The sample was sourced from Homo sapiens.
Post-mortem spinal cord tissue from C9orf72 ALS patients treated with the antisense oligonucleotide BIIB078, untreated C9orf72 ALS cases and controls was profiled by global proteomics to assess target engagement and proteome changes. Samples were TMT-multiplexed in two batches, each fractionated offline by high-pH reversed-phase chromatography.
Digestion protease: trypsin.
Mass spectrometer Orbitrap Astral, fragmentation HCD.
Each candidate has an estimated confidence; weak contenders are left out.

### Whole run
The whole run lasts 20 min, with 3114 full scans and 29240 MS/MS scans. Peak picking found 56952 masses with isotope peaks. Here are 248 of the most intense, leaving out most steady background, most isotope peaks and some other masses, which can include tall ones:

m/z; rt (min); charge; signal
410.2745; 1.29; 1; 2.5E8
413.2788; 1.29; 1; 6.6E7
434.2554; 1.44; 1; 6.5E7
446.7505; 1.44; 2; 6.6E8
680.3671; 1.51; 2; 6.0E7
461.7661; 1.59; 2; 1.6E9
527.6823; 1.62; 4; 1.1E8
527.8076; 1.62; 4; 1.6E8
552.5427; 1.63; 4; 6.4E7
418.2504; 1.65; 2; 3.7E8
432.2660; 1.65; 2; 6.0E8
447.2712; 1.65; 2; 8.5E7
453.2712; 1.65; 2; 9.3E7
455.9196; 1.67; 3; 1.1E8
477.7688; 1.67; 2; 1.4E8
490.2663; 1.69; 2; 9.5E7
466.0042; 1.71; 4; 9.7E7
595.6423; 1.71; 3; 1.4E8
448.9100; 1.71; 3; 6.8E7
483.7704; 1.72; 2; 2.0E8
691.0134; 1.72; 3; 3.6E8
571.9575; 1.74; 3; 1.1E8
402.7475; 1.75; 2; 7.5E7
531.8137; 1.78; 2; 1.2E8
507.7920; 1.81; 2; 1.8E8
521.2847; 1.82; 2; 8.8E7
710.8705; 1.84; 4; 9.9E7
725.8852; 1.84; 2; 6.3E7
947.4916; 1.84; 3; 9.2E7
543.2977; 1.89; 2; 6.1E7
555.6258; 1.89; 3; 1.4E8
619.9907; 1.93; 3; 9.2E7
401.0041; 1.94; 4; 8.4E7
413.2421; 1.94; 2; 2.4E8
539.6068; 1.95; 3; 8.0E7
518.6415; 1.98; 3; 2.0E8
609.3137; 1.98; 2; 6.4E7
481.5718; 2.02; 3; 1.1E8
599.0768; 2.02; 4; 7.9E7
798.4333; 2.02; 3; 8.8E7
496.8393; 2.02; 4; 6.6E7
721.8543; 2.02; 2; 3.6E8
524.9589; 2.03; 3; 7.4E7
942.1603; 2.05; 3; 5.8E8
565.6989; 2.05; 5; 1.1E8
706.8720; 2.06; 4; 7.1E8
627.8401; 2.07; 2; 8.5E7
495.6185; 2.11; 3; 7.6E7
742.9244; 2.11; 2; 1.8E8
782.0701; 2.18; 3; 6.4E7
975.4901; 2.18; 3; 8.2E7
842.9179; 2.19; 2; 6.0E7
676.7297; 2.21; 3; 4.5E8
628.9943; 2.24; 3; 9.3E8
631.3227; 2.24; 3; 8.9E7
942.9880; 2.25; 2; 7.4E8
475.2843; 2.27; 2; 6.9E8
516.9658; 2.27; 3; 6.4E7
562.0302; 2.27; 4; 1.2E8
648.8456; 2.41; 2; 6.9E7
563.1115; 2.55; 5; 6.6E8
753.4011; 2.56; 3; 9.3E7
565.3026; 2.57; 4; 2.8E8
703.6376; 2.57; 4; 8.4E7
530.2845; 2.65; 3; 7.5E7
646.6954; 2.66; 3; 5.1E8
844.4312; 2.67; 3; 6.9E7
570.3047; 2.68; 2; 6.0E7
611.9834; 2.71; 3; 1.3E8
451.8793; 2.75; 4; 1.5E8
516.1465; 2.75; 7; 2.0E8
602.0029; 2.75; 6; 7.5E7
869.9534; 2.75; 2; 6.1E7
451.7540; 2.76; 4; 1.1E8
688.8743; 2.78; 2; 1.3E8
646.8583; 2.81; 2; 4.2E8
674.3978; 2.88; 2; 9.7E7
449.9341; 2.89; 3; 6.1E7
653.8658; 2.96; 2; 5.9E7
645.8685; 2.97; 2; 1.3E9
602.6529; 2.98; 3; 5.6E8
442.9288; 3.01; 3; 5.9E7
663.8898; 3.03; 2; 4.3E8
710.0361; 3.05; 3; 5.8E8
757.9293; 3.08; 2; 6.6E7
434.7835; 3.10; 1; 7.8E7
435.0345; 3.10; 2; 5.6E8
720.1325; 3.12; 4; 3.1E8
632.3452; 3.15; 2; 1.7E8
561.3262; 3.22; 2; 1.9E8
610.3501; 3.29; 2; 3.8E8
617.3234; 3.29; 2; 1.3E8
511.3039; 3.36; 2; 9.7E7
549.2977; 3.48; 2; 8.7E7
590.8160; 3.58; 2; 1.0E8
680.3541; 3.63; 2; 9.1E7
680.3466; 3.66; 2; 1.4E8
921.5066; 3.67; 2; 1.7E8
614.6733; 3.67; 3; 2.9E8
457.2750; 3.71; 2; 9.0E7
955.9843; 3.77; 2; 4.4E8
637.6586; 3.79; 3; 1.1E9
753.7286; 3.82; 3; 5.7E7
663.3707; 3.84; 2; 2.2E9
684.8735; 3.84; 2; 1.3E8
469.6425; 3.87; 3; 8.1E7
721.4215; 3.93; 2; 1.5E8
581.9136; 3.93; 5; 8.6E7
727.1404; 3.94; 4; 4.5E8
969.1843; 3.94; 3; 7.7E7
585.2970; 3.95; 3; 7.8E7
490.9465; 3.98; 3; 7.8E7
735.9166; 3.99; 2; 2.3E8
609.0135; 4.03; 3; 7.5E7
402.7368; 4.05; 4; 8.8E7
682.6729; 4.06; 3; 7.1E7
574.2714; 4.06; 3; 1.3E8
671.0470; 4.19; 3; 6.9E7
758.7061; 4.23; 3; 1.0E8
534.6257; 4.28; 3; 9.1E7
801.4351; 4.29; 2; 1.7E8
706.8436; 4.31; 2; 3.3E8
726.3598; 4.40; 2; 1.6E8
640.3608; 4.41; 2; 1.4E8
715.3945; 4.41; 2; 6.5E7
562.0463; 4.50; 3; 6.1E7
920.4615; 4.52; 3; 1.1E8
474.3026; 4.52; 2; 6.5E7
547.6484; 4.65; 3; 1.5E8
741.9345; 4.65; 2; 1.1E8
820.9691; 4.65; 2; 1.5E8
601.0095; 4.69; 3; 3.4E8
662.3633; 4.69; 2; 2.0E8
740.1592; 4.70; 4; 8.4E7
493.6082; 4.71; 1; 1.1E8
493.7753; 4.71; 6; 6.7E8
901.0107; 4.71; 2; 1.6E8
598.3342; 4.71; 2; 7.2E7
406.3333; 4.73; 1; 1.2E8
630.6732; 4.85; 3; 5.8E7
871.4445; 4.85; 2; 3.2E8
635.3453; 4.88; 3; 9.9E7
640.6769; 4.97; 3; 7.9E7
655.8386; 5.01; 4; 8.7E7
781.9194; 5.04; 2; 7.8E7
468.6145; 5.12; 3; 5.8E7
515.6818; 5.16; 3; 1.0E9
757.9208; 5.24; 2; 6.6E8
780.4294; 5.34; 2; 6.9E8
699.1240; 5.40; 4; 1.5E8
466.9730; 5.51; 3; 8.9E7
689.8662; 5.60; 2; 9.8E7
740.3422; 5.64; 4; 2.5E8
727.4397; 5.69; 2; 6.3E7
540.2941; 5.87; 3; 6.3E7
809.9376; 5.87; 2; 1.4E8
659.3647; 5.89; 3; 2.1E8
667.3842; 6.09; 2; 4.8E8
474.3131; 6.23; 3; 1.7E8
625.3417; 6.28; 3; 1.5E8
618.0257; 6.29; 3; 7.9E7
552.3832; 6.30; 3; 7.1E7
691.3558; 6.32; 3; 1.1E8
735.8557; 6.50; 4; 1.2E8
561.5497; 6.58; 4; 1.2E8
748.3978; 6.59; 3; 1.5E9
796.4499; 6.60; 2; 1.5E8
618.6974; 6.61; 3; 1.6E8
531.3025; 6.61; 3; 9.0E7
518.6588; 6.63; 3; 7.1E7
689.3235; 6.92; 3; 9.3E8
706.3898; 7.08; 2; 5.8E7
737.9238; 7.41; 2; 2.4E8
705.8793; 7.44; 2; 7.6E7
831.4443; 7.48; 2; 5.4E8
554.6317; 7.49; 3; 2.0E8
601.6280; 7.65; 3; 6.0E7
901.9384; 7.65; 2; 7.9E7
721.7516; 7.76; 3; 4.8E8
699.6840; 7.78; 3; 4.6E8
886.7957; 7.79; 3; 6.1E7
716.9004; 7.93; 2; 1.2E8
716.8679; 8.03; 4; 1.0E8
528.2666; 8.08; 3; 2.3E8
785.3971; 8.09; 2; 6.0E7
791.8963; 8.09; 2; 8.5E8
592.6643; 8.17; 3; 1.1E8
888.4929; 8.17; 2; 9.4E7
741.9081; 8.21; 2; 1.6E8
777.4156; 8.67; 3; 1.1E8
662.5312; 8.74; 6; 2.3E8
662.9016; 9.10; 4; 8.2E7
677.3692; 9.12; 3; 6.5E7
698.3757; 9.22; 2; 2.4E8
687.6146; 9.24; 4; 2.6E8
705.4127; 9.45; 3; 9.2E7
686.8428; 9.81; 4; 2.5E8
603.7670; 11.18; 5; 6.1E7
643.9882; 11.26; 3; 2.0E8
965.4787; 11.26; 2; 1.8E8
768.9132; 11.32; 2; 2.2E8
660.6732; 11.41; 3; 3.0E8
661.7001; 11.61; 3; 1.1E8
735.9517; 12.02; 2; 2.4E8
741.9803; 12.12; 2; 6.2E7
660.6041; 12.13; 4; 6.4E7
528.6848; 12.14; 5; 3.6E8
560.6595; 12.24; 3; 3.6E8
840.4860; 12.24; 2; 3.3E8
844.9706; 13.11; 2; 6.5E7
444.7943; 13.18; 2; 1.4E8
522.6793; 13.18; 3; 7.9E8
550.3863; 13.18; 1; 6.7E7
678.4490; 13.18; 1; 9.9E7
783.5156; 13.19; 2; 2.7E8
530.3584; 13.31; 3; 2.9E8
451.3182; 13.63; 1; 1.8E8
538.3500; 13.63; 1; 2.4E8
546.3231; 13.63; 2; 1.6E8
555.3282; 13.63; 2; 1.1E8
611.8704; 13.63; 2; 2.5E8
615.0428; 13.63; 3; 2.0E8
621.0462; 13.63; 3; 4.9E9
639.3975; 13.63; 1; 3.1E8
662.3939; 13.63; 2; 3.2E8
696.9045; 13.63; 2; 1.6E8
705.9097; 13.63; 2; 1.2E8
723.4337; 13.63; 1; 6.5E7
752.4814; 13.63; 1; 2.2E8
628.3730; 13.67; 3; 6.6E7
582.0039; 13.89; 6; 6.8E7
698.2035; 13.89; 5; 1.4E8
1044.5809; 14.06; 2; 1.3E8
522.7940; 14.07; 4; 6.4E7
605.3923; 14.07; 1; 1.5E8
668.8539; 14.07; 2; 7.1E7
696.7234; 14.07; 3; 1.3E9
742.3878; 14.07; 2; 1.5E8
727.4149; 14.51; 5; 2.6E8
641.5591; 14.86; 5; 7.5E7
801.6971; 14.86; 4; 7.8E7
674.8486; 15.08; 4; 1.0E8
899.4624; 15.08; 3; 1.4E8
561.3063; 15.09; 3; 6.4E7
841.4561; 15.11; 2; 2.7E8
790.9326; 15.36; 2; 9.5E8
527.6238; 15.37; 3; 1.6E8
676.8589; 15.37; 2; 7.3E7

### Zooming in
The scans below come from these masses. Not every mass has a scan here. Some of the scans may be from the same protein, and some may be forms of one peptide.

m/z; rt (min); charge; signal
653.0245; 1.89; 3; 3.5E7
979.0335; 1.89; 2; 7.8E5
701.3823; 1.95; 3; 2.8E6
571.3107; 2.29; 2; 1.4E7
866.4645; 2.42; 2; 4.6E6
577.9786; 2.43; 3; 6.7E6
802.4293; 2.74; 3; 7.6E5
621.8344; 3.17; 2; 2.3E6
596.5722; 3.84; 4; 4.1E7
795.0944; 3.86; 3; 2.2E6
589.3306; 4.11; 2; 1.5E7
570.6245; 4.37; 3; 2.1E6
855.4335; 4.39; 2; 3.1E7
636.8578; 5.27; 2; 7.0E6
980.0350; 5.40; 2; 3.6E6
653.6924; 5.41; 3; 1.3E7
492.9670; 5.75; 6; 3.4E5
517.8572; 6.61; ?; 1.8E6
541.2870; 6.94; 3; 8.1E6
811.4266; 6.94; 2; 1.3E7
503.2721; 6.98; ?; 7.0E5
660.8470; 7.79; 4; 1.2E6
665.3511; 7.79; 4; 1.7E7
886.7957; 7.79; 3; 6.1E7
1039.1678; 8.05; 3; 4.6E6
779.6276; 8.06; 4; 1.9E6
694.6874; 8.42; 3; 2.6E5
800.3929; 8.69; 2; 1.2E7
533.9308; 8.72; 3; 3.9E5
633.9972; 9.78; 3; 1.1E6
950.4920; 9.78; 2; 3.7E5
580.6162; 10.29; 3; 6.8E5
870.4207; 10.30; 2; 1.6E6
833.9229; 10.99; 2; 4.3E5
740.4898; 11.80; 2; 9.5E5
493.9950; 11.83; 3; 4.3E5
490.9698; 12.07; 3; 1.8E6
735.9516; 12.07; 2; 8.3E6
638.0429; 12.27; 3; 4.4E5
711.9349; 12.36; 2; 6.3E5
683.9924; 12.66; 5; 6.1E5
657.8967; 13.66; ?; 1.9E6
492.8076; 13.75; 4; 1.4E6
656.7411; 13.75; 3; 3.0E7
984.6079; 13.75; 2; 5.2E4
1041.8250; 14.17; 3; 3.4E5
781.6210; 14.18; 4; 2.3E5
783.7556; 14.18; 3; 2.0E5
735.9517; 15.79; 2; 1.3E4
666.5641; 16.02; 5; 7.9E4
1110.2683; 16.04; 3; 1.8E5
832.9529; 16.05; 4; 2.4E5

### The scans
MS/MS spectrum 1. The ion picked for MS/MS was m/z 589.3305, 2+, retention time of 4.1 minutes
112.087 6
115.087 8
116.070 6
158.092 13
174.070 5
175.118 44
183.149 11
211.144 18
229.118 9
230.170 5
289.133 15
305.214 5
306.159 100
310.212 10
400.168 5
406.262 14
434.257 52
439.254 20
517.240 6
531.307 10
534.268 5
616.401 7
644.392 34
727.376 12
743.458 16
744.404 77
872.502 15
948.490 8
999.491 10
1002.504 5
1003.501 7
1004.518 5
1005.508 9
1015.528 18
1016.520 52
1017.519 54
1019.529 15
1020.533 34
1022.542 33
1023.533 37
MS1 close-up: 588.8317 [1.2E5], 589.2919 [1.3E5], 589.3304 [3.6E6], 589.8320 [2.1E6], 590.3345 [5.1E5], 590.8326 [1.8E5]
Peak annotations: imm R-17 at 112.087, y(1)-17 at 158.092, y(1) at 175.118, int. PI-28 at 183.149, int. PI at 211.144, int. VE at 229.118, y(2)-17 at 289.133, intact tag at 305.214, y(2) at 306.159, int. PIV at 310.212, a(1) at 406.262, b(1) at 434.257, int. PIVE at 439.254, y(4)-17 at 517.240, b(2) at 531.307, y(4) at 534.268, a(3) at 616.401, b(3) at 644.392, y(6)-17 at 727.376, b(4) at 743.458, y(6) at 744.404, b(5) at 872.502
Putative peptide: (tmtpro)-EPIVEMR (prob. 99%)
From: Neural cell adhesion molecule 2 (NCAM2, O15394)

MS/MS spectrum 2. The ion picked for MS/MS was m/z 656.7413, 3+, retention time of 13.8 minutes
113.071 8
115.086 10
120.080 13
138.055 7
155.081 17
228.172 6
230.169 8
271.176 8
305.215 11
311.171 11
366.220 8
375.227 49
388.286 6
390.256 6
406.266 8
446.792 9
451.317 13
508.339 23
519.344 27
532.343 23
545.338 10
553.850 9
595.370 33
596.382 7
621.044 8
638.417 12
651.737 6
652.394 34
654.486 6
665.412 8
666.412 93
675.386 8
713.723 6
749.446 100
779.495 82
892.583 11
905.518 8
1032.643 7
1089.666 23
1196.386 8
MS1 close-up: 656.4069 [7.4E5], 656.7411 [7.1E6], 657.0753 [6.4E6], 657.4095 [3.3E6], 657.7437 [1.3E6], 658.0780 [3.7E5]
Peak annotations: imm F at 120.080, int. PG at 155.081, int. LR(cit) at 271.176, intact tag at 305.215, y(5)-18^2+ at 366.220, y(5)^2+ at 375.227, b(1) at 406.266, y(1) at 451.317, y(2) at 508.339, b(2) at 519.344, b(7)-17^2+ at 545.338, b(7)^2+ at 553.850, y(3) at 595.370, a(3) at 638.417, y(4) at 652.394, b(3) at 666.412, y(5) at 749.446, b(4) at 779.495, b(5) at 892.583, b(6)-17 at 1032.643, b(7)-17 at 1089.666
Putative peptide: (tmtpro)-TLFILR(cit)GLPGSGK(tmtpro) (prob. 90%)
From: 2',3'-cyclic-nucleotide 3'-phosphodiesterase (CNP, P09543)

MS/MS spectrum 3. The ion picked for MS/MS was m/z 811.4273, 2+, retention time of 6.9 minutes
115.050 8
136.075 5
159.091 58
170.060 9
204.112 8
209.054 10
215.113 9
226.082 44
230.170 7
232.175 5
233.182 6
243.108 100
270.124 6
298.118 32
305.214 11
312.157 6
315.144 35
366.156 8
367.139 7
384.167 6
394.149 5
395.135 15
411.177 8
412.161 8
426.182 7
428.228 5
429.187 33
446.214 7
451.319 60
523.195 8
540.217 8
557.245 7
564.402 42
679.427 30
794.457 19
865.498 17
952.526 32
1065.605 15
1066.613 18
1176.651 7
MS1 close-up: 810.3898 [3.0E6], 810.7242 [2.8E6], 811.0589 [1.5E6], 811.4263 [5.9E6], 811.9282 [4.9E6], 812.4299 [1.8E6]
Peak annotations: imm W at 159.091, a(2) at 215.113, b(2)-17 at 226.082, b(2) at 243.108, intact tag at 305.214, int. QW at 315.144, b(3)-18 at 411.177, b(3)-17 at 412.161, int. WQL at 428.228, b(3) at 429.187, y(1) at 451.319, b(4)-17 at 540.217, b(4) at 557.245, y(2) at 564.402, y(3) at 679.427, y(4) at 794.457, y(5) at 865.498, y(6) at 952.526, y(7) at 1065.605, y(7) iso1 at 1066.613, y(8)-17 at 1176.651
Putative peptide: NQWQLSADDLK(tmtpro) (prob. 99%)
From: 2',3'-cyclic-nucleotide 3'-phosphodiesterase (CNP, P09543)

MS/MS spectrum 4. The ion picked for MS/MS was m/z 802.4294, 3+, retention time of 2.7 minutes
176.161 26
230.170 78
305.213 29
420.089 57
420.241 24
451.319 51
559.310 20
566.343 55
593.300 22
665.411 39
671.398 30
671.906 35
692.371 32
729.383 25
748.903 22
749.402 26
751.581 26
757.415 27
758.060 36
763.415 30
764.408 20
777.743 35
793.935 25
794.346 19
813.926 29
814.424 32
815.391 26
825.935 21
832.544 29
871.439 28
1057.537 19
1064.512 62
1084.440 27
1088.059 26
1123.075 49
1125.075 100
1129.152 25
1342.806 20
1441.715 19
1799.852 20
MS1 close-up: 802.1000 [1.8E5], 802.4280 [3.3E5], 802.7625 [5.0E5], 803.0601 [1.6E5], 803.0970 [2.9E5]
Peak annotations: intact tag at 305.213, y(1) at 451.319, y(2) at 566.343, b(2) at 593.300, y(3) at 665.411, y(6)^2+ at 671.398, y(6)^2+ iso1 at 671.906, b(3) at 692.371, b(8)^2+ at 748.903, b(8)^2+ iso1 at 749.402, y(8)^2+ at 757.415, b(4) at 763.415, b(7) at 1064.512
Putative peptide: (tmtpro)-C(cam)QVAEGDK(tmtpro)EDVDK(tmtpro) (prob. 99%)
From: Aldehyde dehydrogenase, mitochondrial (ALDH2, P05091)

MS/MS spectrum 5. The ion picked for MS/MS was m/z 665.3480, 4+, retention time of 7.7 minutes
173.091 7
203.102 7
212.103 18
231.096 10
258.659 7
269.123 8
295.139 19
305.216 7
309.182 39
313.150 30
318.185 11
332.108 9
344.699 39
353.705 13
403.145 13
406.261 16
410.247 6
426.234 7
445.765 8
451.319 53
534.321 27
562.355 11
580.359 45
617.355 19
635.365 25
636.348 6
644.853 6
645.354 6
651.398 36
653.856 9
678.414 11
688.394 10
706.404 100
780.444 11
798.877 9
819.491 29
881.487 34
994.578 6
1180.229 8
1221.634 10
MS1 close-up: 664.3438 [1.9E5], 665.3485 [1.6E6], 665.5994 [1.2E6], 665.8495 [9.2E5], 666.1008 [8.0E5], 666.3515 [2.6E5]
Peak annotations: int. TA at 173.091, int. TE-28 at 203.102, int. PN at 212.103, int. TE at 231.096, int. PNT-18 at 295.139, intact tag at 305.216, int. PNT at 313.150, int. SED at 332.108, int. ASED at 403.145, b(1) at 406.261, int. PNTL at 426.234, y(1) at 451.319, b(2) at 534.321, y(2)-18 at 562.355, y(2) at 580.359, b(3)-18 at 617.355, b(3) at 635.365, y(9)-18^2+ at 644.853, y(9)-17^2+ at 645.354, y(3) at 651.398, y(9)^2+ at 653.856, a(4) at 678.414, b(4)-18 at 688.394, b(4) at 706.404, y(4) at 780.444, b(5) at 819.491, y(5) at 881.487, y(6) at 994.578, b(9) at 1221.634
Putative peptide: (tmtpro)-TQTAIASEDMPNTLTEAEK(tmtpro) (prob. 99%)
From: Spectrin beta chain, non-erythrocytic 1 (SPTBN1, Q01082)

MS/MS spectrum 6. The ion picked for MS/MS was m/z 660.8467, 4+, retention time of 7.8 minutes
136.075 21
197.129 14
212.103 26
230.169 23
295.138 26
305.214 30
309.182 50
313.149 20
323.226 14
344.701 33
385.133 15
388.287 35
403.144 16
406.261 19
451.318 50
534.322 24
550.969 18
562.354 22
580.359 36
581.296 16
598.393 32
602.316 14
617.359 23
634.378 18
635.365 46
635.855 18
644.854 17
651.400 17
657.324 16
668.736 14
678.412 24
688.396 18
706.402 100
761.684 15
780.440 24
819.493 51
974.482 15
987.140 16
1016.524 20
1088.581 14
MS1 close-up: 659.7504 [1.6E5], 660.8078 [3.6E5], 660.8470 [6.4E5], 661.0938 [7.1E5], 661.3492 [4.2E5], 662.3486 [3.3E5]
Peak annotations: none
Putative peptide: no peptide assigned

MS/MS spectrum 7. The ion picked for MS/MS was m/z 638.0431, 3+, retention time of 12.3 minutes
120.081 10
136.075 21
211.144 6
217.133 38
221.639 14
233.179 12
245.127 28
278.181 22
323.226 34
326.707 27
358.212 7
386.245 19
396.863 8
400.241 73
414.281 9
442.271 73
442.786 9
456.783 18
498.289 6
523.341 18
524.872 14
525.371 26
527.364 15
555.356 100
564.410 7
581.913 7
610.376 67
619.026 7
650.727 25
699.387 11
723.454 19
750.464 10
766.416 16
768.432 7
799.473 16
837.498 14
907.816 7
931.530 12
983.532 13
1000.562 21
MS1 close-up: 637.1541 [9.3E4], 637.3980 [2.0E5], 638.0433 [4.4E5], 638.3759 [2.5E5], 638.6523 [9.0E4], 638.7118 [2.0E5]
Peak annotations: none
Putative peptide: no confident match

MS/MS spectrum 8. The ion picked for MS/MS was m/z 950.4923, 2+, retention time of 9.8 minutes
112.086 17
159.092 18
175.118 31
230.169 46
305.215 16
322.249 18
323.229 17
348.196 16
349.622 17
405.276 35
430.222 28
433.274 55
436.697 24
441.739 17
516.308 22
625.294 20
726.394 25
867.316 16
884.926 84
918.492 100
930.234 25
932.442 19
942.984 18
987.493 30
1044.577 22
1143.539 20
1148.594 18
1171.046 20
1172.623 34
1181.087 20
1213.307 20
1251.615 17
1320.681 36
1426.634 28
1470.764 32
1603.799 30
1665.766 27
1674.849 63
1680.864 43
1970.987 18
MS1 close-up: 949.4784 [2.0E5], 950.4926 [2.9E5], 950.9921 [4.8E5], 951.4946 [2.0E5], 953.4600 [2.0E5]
Peak annotations: imm R-17 at 112.086, y(1) at 175.118, intact tag at 305.215, a(1) at 405.276, b(1) at 433.274, b(2)-64 at 516.308, prec-64^2+ at 918.492, y(10) at 1044.577, b(8)-64 at 1148.594, y(12) at 1320.681
Putative peptide: (tmtpro)-QM(ox)FEGEVASLEALR (prob. 90%)
From: Fructosamine-3-kinase (FN3K, Q9H479)

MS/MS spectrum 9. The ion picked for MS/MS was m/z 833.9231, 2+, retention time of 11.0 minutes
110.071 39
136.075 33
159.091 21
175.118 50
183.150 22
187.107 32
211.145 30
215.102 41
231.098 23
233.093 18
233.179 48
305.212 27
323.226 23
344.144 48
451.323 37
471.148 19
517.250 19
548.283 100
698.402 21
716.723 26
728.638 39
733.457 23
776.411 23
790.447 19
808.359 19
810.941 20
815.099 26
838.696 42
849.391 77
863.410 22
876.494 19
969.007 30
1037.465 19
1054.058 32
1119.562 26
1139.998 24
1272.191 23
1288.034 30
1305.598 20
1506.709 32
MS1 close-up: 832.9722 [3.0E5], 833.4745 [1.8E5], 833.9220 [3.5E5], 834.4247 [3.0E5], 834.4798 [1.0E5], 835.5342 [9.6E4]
Peak annotations: imm W at 159.091, y(1) at 175.118, intact tag at 305.212, int. VED at 344.144, y(4) at 548.283, y(6) at 849.391, b(7) at 1119.562, y(10) at 1305.598
Putative peptide: (tmtpro)-GIVEDWDLMER (prob. 50%)
From: Actin-related protein 3 (ACTR3, P61158), if the peptide is right

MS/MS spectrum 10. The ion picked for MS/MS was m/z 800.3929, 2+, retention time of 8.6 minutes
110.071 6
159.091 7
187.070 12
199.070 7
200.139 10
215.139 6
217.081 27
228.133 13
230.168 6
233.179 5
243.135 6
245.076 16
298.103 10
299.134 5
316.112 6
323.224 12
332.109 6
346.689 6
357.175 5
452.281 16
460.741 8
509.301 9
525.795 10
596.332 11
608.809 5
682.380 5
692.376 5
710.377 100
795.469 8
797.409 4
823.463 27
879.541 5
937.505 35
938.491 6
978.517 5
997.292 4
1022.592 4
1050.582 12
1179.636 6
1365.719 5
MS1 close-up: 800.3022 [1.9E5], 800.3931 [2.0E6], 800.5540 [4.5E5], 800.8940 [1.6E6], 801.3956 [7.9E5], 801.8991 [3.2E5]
Peak annotations: int. AD at 187.070, int. NI-28 at 200.139, int. LE-28 at 215.139, y(2)-18 at 217.081, int. NI at 228.133, int. LE at 243.135, int. DE at 245.076, int. EAD-18 at 298.103, int. EAD at 316.112, y(3)-18 at 332.109, int. NLE at 357.175, b(1) at 452.281, b(2) at 509.301, b(3) at 596.332, a(4) at 682.380, b(4)-18 at 692.376, b(4) at 710.377, a(5) at 795.469, b(5) at 823.463, b(6) at 937.505, a(7) at 1022.592, b(7) at 1050.582, b(8) at 1179.636, b(10) at 1365.719
Putative peptide: (tmtpro)-FGSNINLEADES (prob. 99%)
From: Prefoldin subunit 4 (PFDN4, Q9NQP4)

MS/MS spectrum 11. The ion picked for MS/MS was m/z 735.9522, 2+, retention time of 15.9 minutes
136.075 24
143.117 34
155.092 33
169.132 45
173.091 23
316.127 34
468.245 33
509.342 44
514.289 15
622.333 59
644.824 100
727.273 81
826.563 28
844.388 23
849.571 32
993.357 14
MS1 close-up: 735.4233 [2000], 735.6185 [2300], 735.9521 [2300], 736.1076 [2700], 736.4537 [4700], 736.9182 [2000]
Peak annotations: b(2) at 622.333, y(5) at 849.571
Putative peptide: (tmtpro)-WMLTLAK(tmtpro) (prob. 60%)
From: 2',3'-cyclic-nucleotide 3'-phosphodiesterase (CNP, P09543), if the peptide is right

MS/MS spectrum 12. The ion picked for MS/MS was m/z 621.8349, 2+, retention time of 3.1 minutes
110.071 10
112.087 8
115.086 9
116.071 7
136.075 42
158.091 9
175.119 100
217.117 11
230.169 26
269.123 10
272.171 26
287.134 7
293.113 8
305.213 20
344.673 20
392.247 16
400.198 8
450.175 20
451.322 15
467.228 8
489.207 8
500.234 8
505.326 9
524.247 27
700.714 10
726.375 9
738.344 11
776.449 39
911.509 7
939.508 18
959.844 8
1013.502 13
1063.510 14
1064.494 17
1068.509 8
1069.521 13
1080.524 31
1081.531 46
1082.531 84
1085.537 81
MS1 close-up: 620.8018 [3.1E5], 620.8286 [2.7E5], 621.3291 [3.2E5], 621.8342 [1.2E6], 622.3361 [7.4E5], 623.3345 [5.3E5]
Peak annotations: imm R-17 at 112.087, imm Y at 136.075, y(1)-17 at 158.091, y(1) at 175.119, y(2)-17 at 287.134, intact tag at 305.213, b(1) at 392.247, y(3) at 467.228, b(2) at 505.326, y(4) at 524.247, y(6) at 738.344, b(5) at 776.449, b(6) at 939.508
Putative peptide: (tmtpro)-SIDVGYER (prob. 99%)
From: Actin-related protein 3 (ACTR3, P61158)

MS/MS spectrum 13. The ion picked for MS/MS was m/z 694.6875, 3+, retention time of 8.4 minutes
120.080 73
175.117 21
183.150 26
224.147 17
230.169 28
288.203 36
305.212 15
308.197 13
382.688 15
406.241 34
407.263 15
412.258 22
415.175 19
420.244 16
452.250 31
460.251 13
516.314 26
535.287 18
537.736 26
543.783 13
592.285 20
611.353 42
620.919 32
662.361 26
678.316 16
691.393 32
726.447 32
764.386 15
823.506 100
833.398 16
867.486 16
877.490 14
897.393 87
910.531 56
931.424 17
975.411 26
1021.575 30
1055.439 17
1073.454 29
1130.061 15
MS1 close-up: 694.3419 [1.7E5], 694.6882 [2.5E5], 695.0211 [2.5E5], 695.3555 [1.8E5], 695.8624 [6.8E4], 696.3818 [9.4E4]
Peak annotations: imm F at 120.080, y(1) at 175.117, y(2) at 288.203, intact tag at 305.212, int. PPI at 308.197, int. PPIV at 407.263, y(7)^2+ at 412.258, b(1) at 452.250, y(4) at 516.314, y(6) at 726.447, y(7) at 823.506, b(5)-64 at 833.398, b(5) at 897.393, y(8) at 910.531, y(9)-17 at 1021.575
Putative peptide: (tmtpro)-M(ox)SQDDFQSPPIVELR (prob. 99%)
From: Engulfment and cell motility protein 2 (ELMO2, Q96JJ3)

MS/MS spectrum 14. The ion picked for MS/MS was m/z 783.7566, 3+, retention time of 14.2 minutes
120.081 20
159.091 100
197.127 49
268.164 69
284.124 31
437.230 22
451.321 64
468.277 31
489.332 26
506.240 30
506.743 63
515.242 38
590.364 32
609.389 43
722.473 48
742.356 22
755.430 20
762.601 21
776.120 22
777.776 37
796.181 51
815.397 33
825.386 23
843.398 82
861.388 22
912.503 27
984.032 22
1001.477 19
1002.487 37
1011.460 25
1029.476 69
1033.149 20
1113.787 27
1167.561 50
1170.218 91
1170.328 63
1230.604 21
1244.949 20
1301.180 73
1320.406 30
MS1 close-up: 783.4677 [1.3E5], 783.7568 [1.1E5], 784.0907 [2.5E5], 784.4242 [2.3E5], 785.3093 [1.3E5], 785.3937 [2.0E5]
Peak annotations: imm W at 159.091, int. PVA at 268.164, y(1) at 451.321, b(1) at 468.277, y(3) at 609.389, y(4) at 722.473, b(3) at 742.356, b(4)-18 at 825.386, b(4) at 843.398, a(5) at 1001.477, b(5)-18 at 1011.460, b(5) at 1029.476
Putative peptide: (tmtpro)-YC(cam)NTWPVAISMLASK(tmtpro) (prob. 99%)
From: Sorbitol dehydrogenase (SORD, Q00796)

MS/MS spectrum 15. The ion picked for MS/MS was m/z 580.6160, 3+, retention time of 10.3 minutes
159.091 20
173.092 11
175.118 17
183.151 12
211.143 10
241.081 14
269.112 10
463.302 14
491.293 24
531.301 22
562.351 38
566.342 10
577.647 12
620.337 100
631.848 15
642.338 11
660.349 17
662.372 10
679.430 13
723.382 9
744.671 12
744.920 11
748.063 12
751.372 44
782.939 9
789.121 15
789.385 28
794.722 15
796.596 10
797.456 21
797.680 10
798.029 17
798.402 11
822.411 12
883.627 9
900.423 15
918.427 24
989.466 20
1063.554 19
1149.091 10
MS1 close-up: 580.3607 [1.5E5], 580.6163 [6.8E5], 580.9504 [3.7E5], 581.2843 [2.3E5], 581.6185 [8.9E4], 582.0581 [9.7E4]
Peak annotations: imm W at 159.091, y(1) at 175.118, b(1) at 491.293, y(4) at 531.301, b(2) at 620.337, y(5)-18 at 642.338, y(5) at 660.349, a(3) at 723.382, b(3) at 751.372, y(6) at 789.385, b(4) at 822.411, y(7)-18 at 900.423, y(7) at 918.427, y(8) at 989.466
Putative peptide: (tmtpro)-WEMAEEEGWIR (prob. 99%)
From: Spectrin beta chain, non-erythrocytic 1 (SPTBN1, Q01082)

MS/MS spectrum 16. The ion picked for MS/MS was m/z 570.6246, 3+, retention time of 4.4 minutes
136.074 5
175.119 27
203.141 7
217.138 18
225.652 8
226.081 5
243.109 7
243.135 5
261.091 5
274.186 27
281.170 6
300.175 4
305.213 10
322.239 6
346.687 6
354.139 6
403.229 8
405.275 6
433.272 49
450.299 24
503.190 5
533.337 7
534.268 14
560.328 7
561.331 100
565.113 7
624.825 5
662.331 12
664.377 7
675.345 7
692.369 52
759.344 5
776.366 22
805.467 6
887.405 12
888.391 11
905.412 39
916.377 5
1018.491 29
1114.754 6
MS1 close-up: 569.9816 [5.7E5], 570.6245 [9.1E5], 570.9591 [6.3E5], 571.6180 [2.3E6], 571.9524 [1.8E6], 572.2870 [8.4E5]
Peak annotations: y(1) at 175.119, int. NQ at 243.109, int. LE at 243.135, int. ME at 261.091, y(2) at 274.186, intact tag at 305.213, y(3) at 403.229, a(1) at 405.275, b(1) at 433.272, int. ENQM at 503.190, a(2) at 533.337, y(4) at 534.268, b(2) at 561.331, y(5) at 662.331, a(3) at 664.377, b(3)-17 at 675.345, b(3) at 692.369, y(6)-17 at 759.344, y(6) at 776.366, y(7)-18 at 887.405, y(7)-17 at 888.391, y(7) at 905.412, y(8) at 1018.491
Putative peptide: (tmtpro)-QQMLENQMEVR (prob. 99%)
From: Spectrin beta chain, non-erythrocytic 1 (SPTBN1, Q01082)

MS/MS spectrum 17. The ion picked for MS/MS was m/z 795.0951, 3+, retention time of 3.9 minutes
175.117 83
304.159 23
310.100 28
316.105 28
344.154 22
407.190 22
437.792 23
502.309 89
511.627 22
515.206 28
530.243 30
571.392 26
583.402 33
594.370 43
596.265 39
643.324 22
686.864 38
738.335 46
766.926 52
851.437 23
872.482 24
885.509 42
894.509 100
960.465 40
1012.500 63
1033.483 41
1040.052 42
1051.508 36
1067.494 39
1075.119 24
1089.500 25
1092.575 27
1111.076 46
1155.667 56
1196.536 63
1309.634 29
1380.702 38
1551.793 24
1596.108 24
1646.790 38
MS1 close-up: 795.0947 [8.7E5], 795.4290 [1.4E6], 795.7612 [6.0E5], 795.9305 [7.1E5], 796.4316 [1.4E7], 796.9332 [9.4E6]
Peak annotations: y(1) at 175.117, y(2) at 304.159, b(2)^2+ at 437.792, b(3)^2+ at 502.309, b(5)^2+ at 594.370, y(4) at 596.265, y(6) at 738.335, b(8)^2+ at 766.926, y(7) at 851.437, b(11)-18^2+ at 885.509, b(11)^2+ at 894.509, y(9) at 1067.494, y(10) at 1196.536, y(11) at 1309.634
Putative peptide: (tmtpro)-K(tmtpro)HEAIETDIAAYEER (prob. 99%)
From: Spectrin beta chain, non-erythrocytic 1 (SPTBN1, Q01082)

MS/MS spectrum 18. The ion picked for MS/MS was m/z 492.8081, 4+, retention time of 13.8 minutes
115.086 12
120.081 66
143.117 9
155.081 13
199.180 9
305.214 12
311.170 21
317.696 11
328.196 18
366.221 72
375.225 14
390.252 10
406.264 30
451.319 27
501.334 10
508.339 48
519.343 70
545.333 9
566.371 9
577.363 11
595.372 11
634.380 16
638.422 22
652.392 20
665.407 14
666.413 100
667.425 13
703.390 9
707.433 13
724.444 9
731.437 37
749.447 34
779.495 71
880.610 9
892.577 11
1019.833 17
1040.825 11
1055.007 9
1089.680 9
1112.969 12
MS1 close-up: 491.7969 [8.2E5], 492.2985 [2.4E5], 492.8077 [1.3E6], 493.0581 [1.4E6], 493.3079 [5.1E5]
Peak annotations: imm F at 120.081, int. PG at 155.081, intact tag at 305.214, y(4)-18^2+ at 317.696, y(5)-18^2+ at 366.221, y(5)^2+ at 375.225, b(1) at 406.264, y(1) at 451.319, b(2)-18 at 501.334, y(2) at 508.339, b(2) at 519.343, y(3)-18 at 577.363, y(3) at 595.372, y(4)-18 at 634.380, a(3) at 638.422, y(4) at 652.392, b(3) at 666.413, y(5)-18 at 731.437, y(5) at 749.447, b(4) at 779.495, b(5) at 892.577
Putative peptide: (tmtpro)-TLFILRGLPGSGK(tmtpro) as its M+1 isotope (prob. 90%)
From: 2',3'-cyclic-nucleotide 3'-phosphodiesterase (CNP, P09543)

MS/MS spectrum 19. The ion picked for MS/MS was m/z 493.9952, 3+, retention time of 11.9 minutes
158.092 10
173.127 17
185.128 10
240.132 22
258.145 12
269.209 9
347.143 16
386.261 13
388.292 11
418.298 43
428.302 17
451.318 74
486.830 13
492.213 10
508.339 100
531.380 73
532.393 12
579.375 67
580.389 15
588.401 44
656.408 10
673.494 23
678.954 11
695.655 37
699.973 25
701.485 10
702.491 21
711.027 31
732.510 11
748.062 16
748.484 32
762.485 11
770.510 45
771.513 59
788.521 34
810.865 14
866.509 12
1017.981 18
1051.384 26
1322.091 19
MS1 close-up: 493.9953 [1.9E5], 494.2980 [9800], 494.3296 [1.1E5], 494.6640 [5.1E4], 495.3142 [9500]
Peak annotations: int. LA at 185.128, int. GLS-18 at 240.132, int. GLS at 258.145, b(1) at 418.298, y(1) at 451.318, y(2) at 508.339, b(2) at 531.380, y(3) at 579.375, b(3) at 588.401, a(4) at 673.494, b(4) at 701.485, b(5)-18 at 770.510, b(5) at 788.521
Putative peptide: (tmtpro)-LLGLSLAGK(tmtpro) (prob. 99%)
From: Lymphatic vessel endothelial hyaluronic acid receptor 1 (LYVE1, Q9Y5Y7)

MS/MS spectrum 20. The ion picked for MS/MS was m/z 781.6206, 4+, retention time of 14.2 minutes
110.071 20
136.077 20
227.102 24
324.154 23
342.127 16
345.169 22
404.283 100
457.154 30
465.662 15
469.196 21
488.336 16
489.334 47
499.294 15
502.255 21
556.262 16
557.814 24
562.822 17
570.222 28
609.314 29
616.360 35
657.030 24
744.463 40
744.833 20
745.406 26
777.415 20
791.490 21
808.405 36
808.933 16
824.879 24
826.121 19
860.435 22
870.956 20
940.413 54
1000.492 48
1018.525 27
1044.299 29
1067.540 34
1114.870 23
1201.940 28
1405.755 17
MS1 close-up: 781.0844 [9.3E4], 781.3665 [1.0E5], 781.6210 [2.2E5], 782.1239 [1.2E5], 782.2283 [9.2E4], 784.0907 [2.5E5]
Peak annotations: int. PPE at 324.154, int. PDE at 342.127, b(1) at 404.283, int. PDED at 457.154, int. PPEMD at 570.222, y(4) at 609.314, b(3) at 616.360, b(4) at 745.406, y(6) at 808.405, b(5) at 860.435, y(15)^2+ at 940.413, b(7)-18 at 1000.492
Putative peptide: (tmtpro)-VPDEDASLIPPEMDNEC(cam)VAQTWFR (prob. 90%)
From: Ral GTPase-activating protein subunit beta (RALGAPB, Q86X10)

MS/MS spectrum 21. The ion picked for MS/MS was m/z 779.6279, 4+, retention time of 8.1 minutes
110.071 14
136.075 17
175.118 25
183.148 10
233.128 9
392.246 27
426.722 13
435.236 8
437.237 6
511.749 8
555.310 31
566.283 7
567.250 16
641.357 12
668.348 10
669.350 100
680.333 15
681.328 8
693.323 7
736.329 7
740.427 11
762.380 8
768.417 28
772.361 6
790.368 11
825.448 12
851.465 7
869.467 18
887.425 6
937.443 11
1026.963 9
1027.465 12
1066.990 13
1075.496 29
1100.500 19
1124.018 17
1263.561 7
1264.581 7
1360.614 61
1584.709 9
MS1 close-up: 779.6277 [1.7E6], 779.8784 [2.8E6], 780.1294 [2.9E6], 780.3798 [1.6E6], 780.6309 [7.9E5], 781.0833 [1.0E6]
Peak annotations: imm H at 110.071, imm Y at 136.075, y(1) at 175.118, b(1) at 392.246, int. PPIE at 437.237, b(2) at 555.310, int. PPIEE at 566.283, y(4) at 567.250, a(3) at 641.357, b(3) at 669.350, y(5) at 680.333, int. PIEESH at 693.323, a(4) at 740.427, b(4) at 768.417, b(5)-18 at 851.465, b(5) at 869.467, y(7) at 937.443, y(16)^2+ at 1026.963, y(16)^2+ iso1 at 1027.465, y(17)-17^2+ at 1066.990, y(17)^2+ at 1075.496, y(8) at 1100.500, y(18)^2+ at 1124.018, y(9) at 1263.561, y(10) at 1360.614, y(12) at 1584.709
Putative peptide: (tmtpro)-SYNVTPPPIEESHPYYQEIYNDR (prob. 99%)
From: Bisphosphoglycerate mutase (BPGM, P07738)

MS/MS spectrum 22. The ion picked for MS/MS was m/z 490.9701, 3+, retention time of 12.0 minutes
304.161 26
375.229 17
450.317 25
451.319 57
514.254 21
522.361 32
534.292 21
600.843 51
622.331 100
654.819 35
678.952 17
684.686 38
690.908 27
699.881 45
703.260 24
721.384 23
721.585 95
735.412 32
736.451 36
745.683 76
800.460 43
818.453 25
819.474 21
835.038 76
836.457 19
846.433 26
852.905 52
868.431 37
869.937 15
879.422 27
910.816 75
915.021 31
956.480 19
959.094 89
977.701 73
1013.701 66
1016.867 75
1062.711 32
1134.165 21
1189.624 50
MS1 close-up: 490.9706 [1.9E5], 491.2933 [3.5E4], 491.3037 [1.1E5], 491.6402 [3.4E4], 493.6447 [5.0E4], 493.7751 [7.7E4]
Peak annotations: y(1) at 451.319, y(2) at 522.361, b(2) at 622.331, b(3) at 735.412, b(4)-18 at 818.453, b(4) at 836.457
Putative peptide: (tmtpro)-WMLTLAK(tmtpro) (prob. 95%)
From: 2',3'-cyclic-nucleotide 3'-phosphodiesterase (CNP, P09543)

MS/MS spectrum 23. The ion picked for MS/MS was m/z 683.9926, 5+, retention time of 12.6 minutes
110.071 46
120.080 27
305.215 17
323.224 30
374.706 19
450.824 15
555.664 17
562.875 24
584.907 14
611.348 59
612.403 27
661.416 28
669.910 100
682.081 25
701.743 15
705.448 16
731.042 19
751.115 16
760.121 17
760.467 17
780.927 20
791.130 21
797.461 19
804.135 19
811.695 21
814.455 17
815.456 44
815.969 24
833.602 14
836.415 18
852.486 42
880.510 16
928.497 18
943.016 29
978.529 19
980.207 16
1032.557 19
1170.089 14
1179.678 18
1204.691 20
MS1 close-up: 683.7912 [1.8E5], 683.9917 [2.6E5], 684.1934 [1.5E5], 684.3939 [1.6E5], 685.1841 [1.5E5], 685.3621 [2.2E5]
Peak annotations: imm H at 110.071, imm F at 120.080, intact tag at 305.215, y(3)^2+ at 374.706, b(7)^2+ at 562.875, y(2) at 611.348, b(8)^2+ at 612.403, b(15)^3+ at 760.121
Putative peptide: (tmtpro)-RPLVLQLVTSK(tmtpro)AEYAEFLHC(cam)K(tmtpro) as its M+1 isotope (prob. 25%)
From: Dynamin-3 (DNM3, Q9UQ16), if the peptide is right

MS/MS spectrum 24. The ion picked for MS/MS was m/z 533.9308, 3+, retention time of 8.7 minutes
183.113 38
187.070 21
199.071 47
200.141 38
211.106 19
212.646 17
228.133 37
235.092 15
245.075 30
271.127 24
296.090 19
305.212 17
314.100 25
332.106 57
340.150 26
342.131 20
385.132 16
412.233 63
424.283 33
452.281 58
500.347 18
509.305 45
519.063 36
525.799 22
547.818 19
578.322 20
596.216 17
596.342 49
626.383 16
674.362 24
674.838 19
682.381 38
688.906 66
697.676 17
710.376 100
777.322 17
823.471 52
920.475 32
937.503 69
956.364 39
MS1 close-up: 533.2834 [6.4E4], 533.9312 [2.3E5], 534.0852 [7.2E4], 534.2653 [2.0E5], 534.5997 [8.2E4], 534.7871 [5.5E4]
Same neutral mass as scan 10, at another charge and at about the same time. The peaks in common include that scan's b(1), b(2), b(3), b(4), b(5) and b(6).
Peak annotations: int. AD at 187.070, int. NI-28 at 200.141, int. NI at 228.133, y(2) at 235.092, int. DE at 245.075, intact tag at 305.212, y(3)-18 at 332.106, a(1) at 424.283, b(1) at 452.281, b(2) at 509.305, b(3)-18 at 578.322, b(3) at 596.342, a(4) at 682.381, b(4) at 710.376, y(7) at 777.322, b(5) at 823.471, b(6)-17 at 920.475, b(6) at 937.503
Putative peptide: (tmtpro)-FGSNINLEADES (prob. 99%)
From: Prefoldin subunit 4 (PFDN4, Q9NQP4)

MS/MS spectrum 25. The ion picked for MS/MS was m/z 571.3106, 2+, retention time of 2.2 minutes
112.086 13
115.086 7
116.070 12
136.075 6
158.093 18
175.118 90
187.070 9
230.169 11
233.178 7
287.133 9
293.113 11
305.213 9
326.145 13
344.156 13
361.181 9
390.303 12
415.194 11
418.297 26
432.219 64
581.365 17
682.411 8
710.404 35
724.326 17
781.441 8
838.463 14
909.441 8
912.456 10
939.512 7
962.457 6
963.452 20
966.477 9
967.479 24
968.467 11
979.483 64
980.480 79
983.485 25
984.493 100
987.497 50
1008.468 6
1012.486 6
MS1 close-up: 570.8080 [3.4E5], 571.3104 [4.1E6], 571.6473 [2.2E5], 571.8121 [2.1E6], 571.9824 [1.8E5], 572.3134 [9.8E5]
Peak annotations: imm R-17 at 112.086, imm Y at 136.075, y(1)-17 at 158.093, y(1) at 175.118, int. GE at 187.070, y(2)-17 at 287.133, int. YE at 293.113, intact tag at 305.213, y(3)-17 at 344.156, y(3) at 361.181, a(1) at 390.303, y(4)-17 at 415.194, b(1) at 418.297, y(4) at 432.219, b(2) at 581.365, a(3) at 682.411, b(3) at 710.404, y(6) at 724.326, b(4) at 781.441, b(5) at 838.463
Putative peptide: (tmtpro)-LYEAGER (prob. 99%)
From: Annexin A1 (ANXA1, P04083)

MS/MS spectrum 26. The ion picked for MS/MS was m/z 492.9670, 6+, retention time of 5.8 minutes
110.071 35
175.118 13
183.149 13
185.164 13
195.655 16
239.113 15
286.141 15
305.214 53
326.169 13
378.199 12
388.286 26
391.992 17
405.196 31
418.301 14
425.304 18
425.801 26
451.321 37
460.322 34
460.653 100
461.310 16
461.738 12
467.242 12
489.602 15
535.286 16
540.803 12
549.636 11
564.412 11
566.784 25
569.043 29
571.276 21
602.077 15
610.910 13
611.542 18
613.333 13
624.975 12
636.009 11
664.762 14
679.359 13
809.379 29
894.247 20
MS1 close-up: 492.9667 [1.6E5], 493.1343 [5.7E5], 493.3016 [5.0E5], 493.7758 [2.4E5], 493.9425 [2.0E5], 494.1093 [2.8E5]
Peak annotations: imm H at 110.071, y(1) at 175.118, int. TH at 239.113, y(4)^2+ at 286.141, intact tag at 305.214, int. PID at 326.169, y(6)^2+ at 405.196, b(1) at 418.301, b(2)^2+ at 425.801, b(4)^3+ at 460.653, y(7)^2+ at 461.738, y(9)-17^2+ at 566.784, b(7)^3+ at 569.043, y(4) at 571.276, b(8)^3+ at 602.077, y(6) at 809.379
Putative peptide: (tmtpro)-LK(tmtpro)PK(tmtpro)PIDVQVITHHMQR (prob. 99%)
From: Actin-related protein 3 (ACTR3, P61158)

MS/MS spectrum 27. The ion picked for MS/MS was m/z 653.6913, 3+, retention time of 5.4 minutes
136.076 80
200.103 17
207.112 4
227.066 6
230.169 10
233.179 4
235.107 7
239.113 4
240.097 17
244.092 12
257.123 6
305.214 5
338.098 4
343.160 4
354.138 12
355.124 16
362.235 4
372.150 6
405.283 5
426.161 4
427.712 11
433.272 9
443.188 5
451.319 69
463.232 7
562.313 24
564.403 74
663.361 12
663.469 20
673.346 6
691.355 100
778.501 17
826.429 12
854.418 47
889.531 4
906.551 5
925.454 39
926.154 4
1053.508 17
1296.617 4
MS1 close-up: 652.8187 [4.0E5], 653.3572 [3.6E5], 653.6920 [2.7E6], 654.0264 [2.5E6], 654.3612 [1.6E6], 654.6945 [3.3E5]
Peak annotations: imm Y at 136.076, int. AQ at 200.103, int. YA-28 at 207.112, int. YA at 235.107, int. QD at 244.092, int. QQ at 257.123, intact tag at 305.214, int. QDV at 343.160, b(1) at 362.235, int. QQD at 372.150, b(2) at 433.272, int. AQQD at 443.188, y(1) at 451.319, b(3) at 562.313, y(2) at 564.403, a(4) at 663.361, y(3) at 663.469, b(4)-18 at 673.346, b(4) at 691.355, y(4) at 778.501, a(5) at 826.429, b(5) at 854.418, y(5)-17 at 889.531, y(5) at 906.551, b(6) at 925.454, b(7) at 1053.508
Putative peptide: (tmtpro)-GAEEYAQQDVLK(tmtpro) (prob. 99%)
From: 2',3'-cyclic-nucleotide 3'-phosphodiesterase (CNP, P09543)

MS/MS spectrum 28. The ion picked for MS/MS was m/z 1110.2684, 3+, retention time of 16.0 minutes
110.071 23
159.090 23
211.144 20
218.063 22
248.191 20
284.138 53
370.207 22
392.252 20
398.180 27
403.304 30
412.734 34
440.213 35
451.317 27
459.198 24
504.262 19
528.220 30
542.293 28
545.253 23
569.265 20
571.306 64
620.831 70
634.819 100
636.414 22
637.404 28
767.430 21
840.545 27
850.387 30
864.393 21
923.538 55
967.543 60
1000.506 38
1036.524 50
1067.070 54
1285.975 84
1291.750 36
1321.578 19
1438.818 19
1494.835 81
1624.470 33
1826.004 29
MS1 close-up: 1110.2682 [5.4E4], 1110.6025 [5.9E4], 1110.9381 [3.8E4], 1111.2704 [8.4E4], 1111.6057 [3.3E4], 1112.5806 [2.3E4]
Peak annotations: imm H at 110.071, imm W at 159.090, b(5)^2+ at 412.734, y(1) at 451.317, b(7)^2+ at 542.293, int. PWNF at 545.253, b(2) at 571.306, b(9)^2+ at 634.819, y(2) at 637.404, b(4) at 767.430, b(6) at 923.538, y(5) at 967.543, b(11) at 1494.835
Putative peptide: (tmtpro)-HEPVGVC(cam)GQIIPWNFPLLMQAWK(tmtpro) (prob. 90%)
From: Aldehyde dehydrogenase, mitochondrial (ALDH2, P05091)

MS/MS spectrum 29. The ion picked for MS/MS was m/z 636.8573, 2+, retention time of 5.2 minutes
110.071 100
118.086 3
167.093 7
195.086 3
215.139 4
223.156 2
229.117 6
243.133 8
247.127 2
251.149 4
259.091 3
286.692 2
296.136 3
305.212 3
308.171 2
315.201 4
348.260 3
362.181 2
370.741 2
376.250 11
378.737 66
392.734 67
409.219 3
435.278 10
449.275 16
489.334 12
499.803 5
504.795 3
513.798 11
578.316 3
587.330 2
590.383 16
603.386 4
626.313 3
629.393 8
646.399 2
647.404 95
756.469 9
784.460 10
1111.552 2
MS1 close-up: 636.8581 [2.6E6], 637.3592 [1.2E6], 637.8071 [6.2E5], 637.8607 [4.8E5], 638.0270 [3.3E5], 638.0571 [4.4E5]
Peak annotations: imm H at 110.071, y(1) at 118.086, int. GH-28 at 167.093, int. GH at 195.086, int. LT at 215.139, int. HL-28 at 223.156, y(2)-18 at 229.117, int. LE at 243.133, y(2) at 247.127, int. HL at 251.149, int. EE at 259.091, int. TGH at 296.136, intact tag at 305.212, int. GHL at 308.171, a(1) at 348.260, b(1) at 376.250, b(5)^2+ at 392.734, int. LTGH at 409.219, b(6)^2+ at 449.275, b(2) at 489.334, b(7)-18^2+ at 504.795, b(7)^2+ at 513.798, b(8)^2+ at 578.316, b(3) at 590.383, y(5) at 626.313, b(4)-18 at 629.393, b(4) at 647.404, a(5) at 756.469, b(5) at 784.460
Putative peptide: (tmtpro)-ALTGHLEEV (prob. 99%)
From: Annexin A1 (ANXA1, P04083)

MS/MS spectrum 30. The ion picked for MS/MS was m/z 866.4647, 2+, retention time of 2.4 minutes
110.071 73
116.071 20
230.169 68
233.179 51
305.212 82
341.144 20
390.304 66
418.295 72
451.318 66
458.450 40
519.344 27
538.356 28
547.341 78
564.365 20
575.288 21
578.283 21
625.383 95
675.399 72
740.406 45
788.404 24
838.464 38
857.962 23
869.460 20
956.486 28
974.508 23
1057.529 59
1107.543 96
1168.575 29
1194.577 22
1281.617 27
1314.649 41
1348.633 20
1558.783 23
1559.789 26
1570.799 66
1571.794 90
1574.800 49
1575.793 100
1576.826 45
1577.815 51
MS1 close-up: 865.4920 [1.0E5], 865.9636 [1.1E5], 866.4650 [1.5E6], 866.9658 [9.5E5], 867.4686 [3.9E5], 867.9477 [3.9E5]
Peak annotations: intact tag at 305.212, a(1) at 390.304, b(1) at 418.295, y(1) at 451.318, a(2) at 519.344, y(2) at 538.356, b(2) at 547.341, y(3) at 625.383, b(3) at 675.399, y(4) at 740.406, prec-17^2+ at 857.962, y(5) at 869.460, y(6) at 956.486, b(6)-18 at 974.508, y(7) at 1057.529, b(7) at 1107.543, y(8)-17 at 1168.575, b(8) at 1194.577, b(9) at 1281.617, y(9) at 1314.649
Putative peptide: (tmtpro)-LEQTSEDSSK(tmtpro) (prob. 99%)
From: 5'-nucleotidase (NT5E, P21589)

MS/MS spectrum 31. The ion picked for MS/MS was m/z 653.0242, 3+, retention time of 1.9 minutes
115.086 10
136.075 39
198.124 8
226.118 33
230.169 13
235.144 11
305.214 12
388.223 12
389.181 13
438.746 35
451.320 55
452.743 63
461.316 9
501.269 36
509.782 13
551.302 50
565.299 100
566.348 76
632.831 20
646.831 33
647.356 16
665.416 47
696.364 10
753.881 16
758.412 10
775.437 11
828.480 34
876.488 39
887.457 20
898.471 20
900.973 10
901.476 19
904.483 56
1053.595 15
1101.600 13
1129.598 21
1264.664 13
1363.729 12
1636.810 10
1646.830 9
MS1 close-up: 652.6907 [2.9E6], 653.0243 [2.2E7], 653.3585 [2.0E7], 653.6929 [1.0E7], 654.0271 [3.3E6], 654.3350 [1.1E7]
Peak annotations: imm Y at 136.075, int. PQ-28 at 198.124, int. PQ at 226.118, intact tag at 305.214, b(5)^2+ at 388.223, int. PQY at 389.181, y(1) at 451.320, b(6)^2+ at 452.743, b(1) at 461.316, b(7)^2+ at 501.269, b(8)^2+ at 565.299, y(2) at 566.348, b(9)^2+ at 646.831, prec-17^3+ at 647.356, y(3) at 665.416, b(10)^2+ at 696.364, b(11)^2+ at 753.881, b(5)-17 at 758.412, b(5) at 775.437, y(4) at 828.480, a(6) at 876.488, b(6)-17 at 887.457, b(6) at 904.483, y(6) at 1053.595, a(8) at 1101.600, b(8) at 1129.598
Putative peptide: (tmtpro)-RGEGAEPQYVDK(tmtpro) (prob. 99%)
From: Fructosamine-3-kinase (FN3K, Q9H479)

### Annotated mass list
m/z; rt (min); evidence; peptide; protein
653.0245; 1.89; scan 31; (tmtpro)-RGEGAEPQYVDK(tmtpro); FN3K
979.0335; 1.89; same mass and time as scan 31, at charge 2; (tmtpro)-RGEGAEPQYVDK(tmtpro); FN3K
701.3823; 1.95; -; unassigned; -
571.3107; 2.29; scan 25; (tmtpro)-LYEAGER; ANXA1
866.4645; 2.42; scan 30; (tmtpro)-LEQTSEDSSK(tmtpro); NT5E
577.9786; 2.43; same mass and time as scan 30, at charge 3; (tmtpro)-LEQTSEDSSK(tmtpro); NT5E
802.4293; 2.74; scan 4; (tmtpro)-C(cam)QVAEGDK(tmtpro)EDVDK(tmtpro); ALDH2
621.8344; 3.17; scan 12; (tmtpro)-SIDVGYER; ACTR3
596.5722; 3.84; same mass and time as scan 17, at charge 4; (tmtpro)-K(tmtpro)HEAIETDIAAYEER; SPTBN1
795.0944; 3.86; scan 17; (tmtpro)-K(tmtpro)HEAIETDIAAYEER; SPTBN1
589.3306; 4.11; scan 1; (tmtpro)-EPIVEMR; NCAM2
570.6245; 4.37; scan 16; (tmtpro)-QQMLENQMEVR; SPTBN1
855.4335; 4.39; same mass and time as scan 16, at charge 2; (tmtpro)-QQMLENQMEVR; SPTBN1
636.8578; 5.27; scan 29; (tmtpro)-ALTGHLEEV; ANXA1
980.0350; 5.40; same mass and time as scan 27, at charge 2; (tmtpro)-GAEEYAQQDVLK(tmtpro); CNP
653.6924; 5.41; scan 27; (tmtpro)-GAEEYAQQDVLK(tmtpro); CNP
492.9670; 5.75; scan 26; (tmtpro)-LK(tmtpro)PK(tmtpro)PIDVQVITHHMQR; ACTR3
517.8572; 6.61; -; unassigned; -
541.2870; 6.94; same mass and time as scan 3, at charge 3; NQWQLSADDLK(tmtpro); CNP
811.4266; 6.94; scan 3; NQWQLSADDLK(tmtpro); CNP
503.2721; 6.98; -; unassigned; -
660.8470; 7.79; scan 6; unassigned; -
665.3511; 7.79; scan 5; (tmtpro)-TQTAIASEDMPNTLTEAEK(tmtpro); SPTBN1
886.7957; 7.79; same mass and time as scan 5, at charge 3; (tmtpro)-TQTAIASEDMPNTLTEAEK(tmtpro); SPTBN1
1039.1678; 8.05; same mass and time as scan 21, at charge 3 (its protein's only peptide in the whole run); (tmtpro)-SYNVTPPPIEESHPYYQEIYNDR; BPGM (rests on one peptide)
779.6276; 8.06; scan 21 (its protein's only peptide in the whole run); (tmtpro)-SYNVTPPPIEESHPYYQEIYNDR; BPGM (rests on one peptide)
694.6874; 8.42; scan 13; (tmtpro)-M(ox)SQDDFQSPPIVELR; ELMO2
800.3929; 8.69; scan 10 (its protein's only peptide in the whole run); (tmtpro)-FGSNINLEADES; PFDN4 (rests on one peptide)
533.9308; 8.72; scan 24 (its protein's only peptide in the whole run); (tmtpro)-FGSNINLEADES; PFDN4 (rests on one peptide)
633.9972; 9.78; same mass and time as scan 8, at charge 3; (tmtpro)-QM(ox)FEGEVASLEALR; FN3K
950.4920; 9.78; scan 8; (tmtpro)-QM(ox)FEGEVASLEALR; FN3K
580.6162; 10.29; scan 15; (tmtpro)-WEMAEEEGWIR; SPTBN1
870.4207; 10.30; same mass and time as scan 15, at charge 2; (tmtpro)-WEMAEEEGWIR; SPTBN1
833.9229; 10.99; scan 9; (tmtpro)-GIVEDWDLMER (uncertain); ACTR3, if the peptide is right
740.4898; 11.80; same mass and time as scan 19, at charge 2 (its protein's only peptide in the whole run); (tmtpro)-LLGLSLAGK(tmtpro); LYVE1 (rests on one peptide)
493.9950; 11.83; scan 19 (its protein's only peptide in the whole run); (tmtpro)-LLGLSLAGK(tmtpro); LYVE1 (rests on one peptide)
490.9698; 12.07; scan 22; (tmtpro)-WMLTLAK(tmtpro); CNP
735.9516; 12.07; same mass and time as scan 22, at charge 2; (tmtpro)-WMLTLAK(tmtpro); CNP
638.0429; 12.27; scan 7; unassigned; -
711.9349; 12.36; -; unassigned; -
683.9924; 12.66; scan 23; (tmtpro)-RPLVLQLVTSK(tmtpro)AEYAEFLHC(cam)K(tmtpro) as its M+1 isotope (only a guess); DNM3, if the peptide is right
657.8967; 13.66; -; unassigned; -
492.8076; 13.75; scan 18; (tmtpro)-TLFILRGLPGSGK(tmtpro) as its M+1 isotope; CNP
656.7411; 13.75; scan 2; (tmtpro)-TLFILR(cit)GLPGSGK(tmtpro); CNP
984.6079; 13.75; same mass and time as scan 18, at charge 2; (tmtpro)-TLFILRGLPGSGK(tmtpro) as its M+1 isotope; CNP
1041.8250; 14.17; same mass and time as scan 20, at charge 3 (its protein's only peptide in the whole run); (tmtpro)-VPDEDASLIPPEMDNEC(cam)VAQTWFR; RALGAPB (rests on one peptide)
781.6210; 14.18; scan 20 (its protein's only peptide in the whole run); (tmtpro)-VPDEDASLIPPEMDNEC(cam)VAQTWFR; RALGAPB (rests on one peptide)
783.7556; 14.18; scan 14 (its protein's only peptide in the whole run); (tmtpro)-YC(cam)NTWPVAISMLASK(tmtpro); SORD (rests on one peptide)
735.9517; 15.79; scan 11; (tmtpro)-WMLTLAK(tmtpro) (uncertain); CNP, if the peptide is right
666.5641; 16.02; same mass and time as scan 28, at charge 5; (tmtpro)-HEPVGVC(cam)GQIIPWNFPLLMQAWK(tmtpro); ALDH2
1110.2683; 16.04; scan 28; (tmtpro)-HEPVGVC(cam)GQIIPWNFPLLMQAWK(tmtpro); ALDH2
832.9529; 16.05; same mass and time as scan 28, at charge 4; (tmtpro)-HEPVGVC(cam)GQIIPWNFPLLMQAWK(tmtpro); ALDH2

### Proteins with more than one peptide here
- Scans 2, 3, 18, 22 and 27: 4 peptides of 2',3'-cyclic-nucleotide 3'-phosphodiesterase (CNP, P09543). These scans cover residues 51-63, 165-175, 264-275 and 380-386 of its 421 residues. Scan 11 may belong here too.
- Scans 4 and 28: 2 peptides of Aldehyde dehydrogenase, mitochondrial (ALDH2, P05091). These scans cover residues 66-78 and 173-195 of its 517 residues.
- Scans 5, 15, 16 and 17: 4 peptides of Spectrin beta chain, non-erythrocytic 1 (SPTBN1, Q01082). These scans cover residues 463-477, 645-655, 1081-1099 and 1422-1432 of its 2364 residues.
- Scans 8 and 31: 2 peptides of Fructosamine-3-kinase (FN3K, Q9H479). These scans cover residues 50-63 and 131-142 of its 309 residues.
- Scans 12 and 26: 2 peptides of Actin-related protein 3 (ACTR3, P61158). These scans cover residues 268-275 and 358-374 of its 418 residues. Scan 9 may belong here too.
- Scans 25 and 29: 2 peptides of Annexin A1 (ANXA1, P04083). These scans cover residues 99-107 and 206-212 of its 346 residues.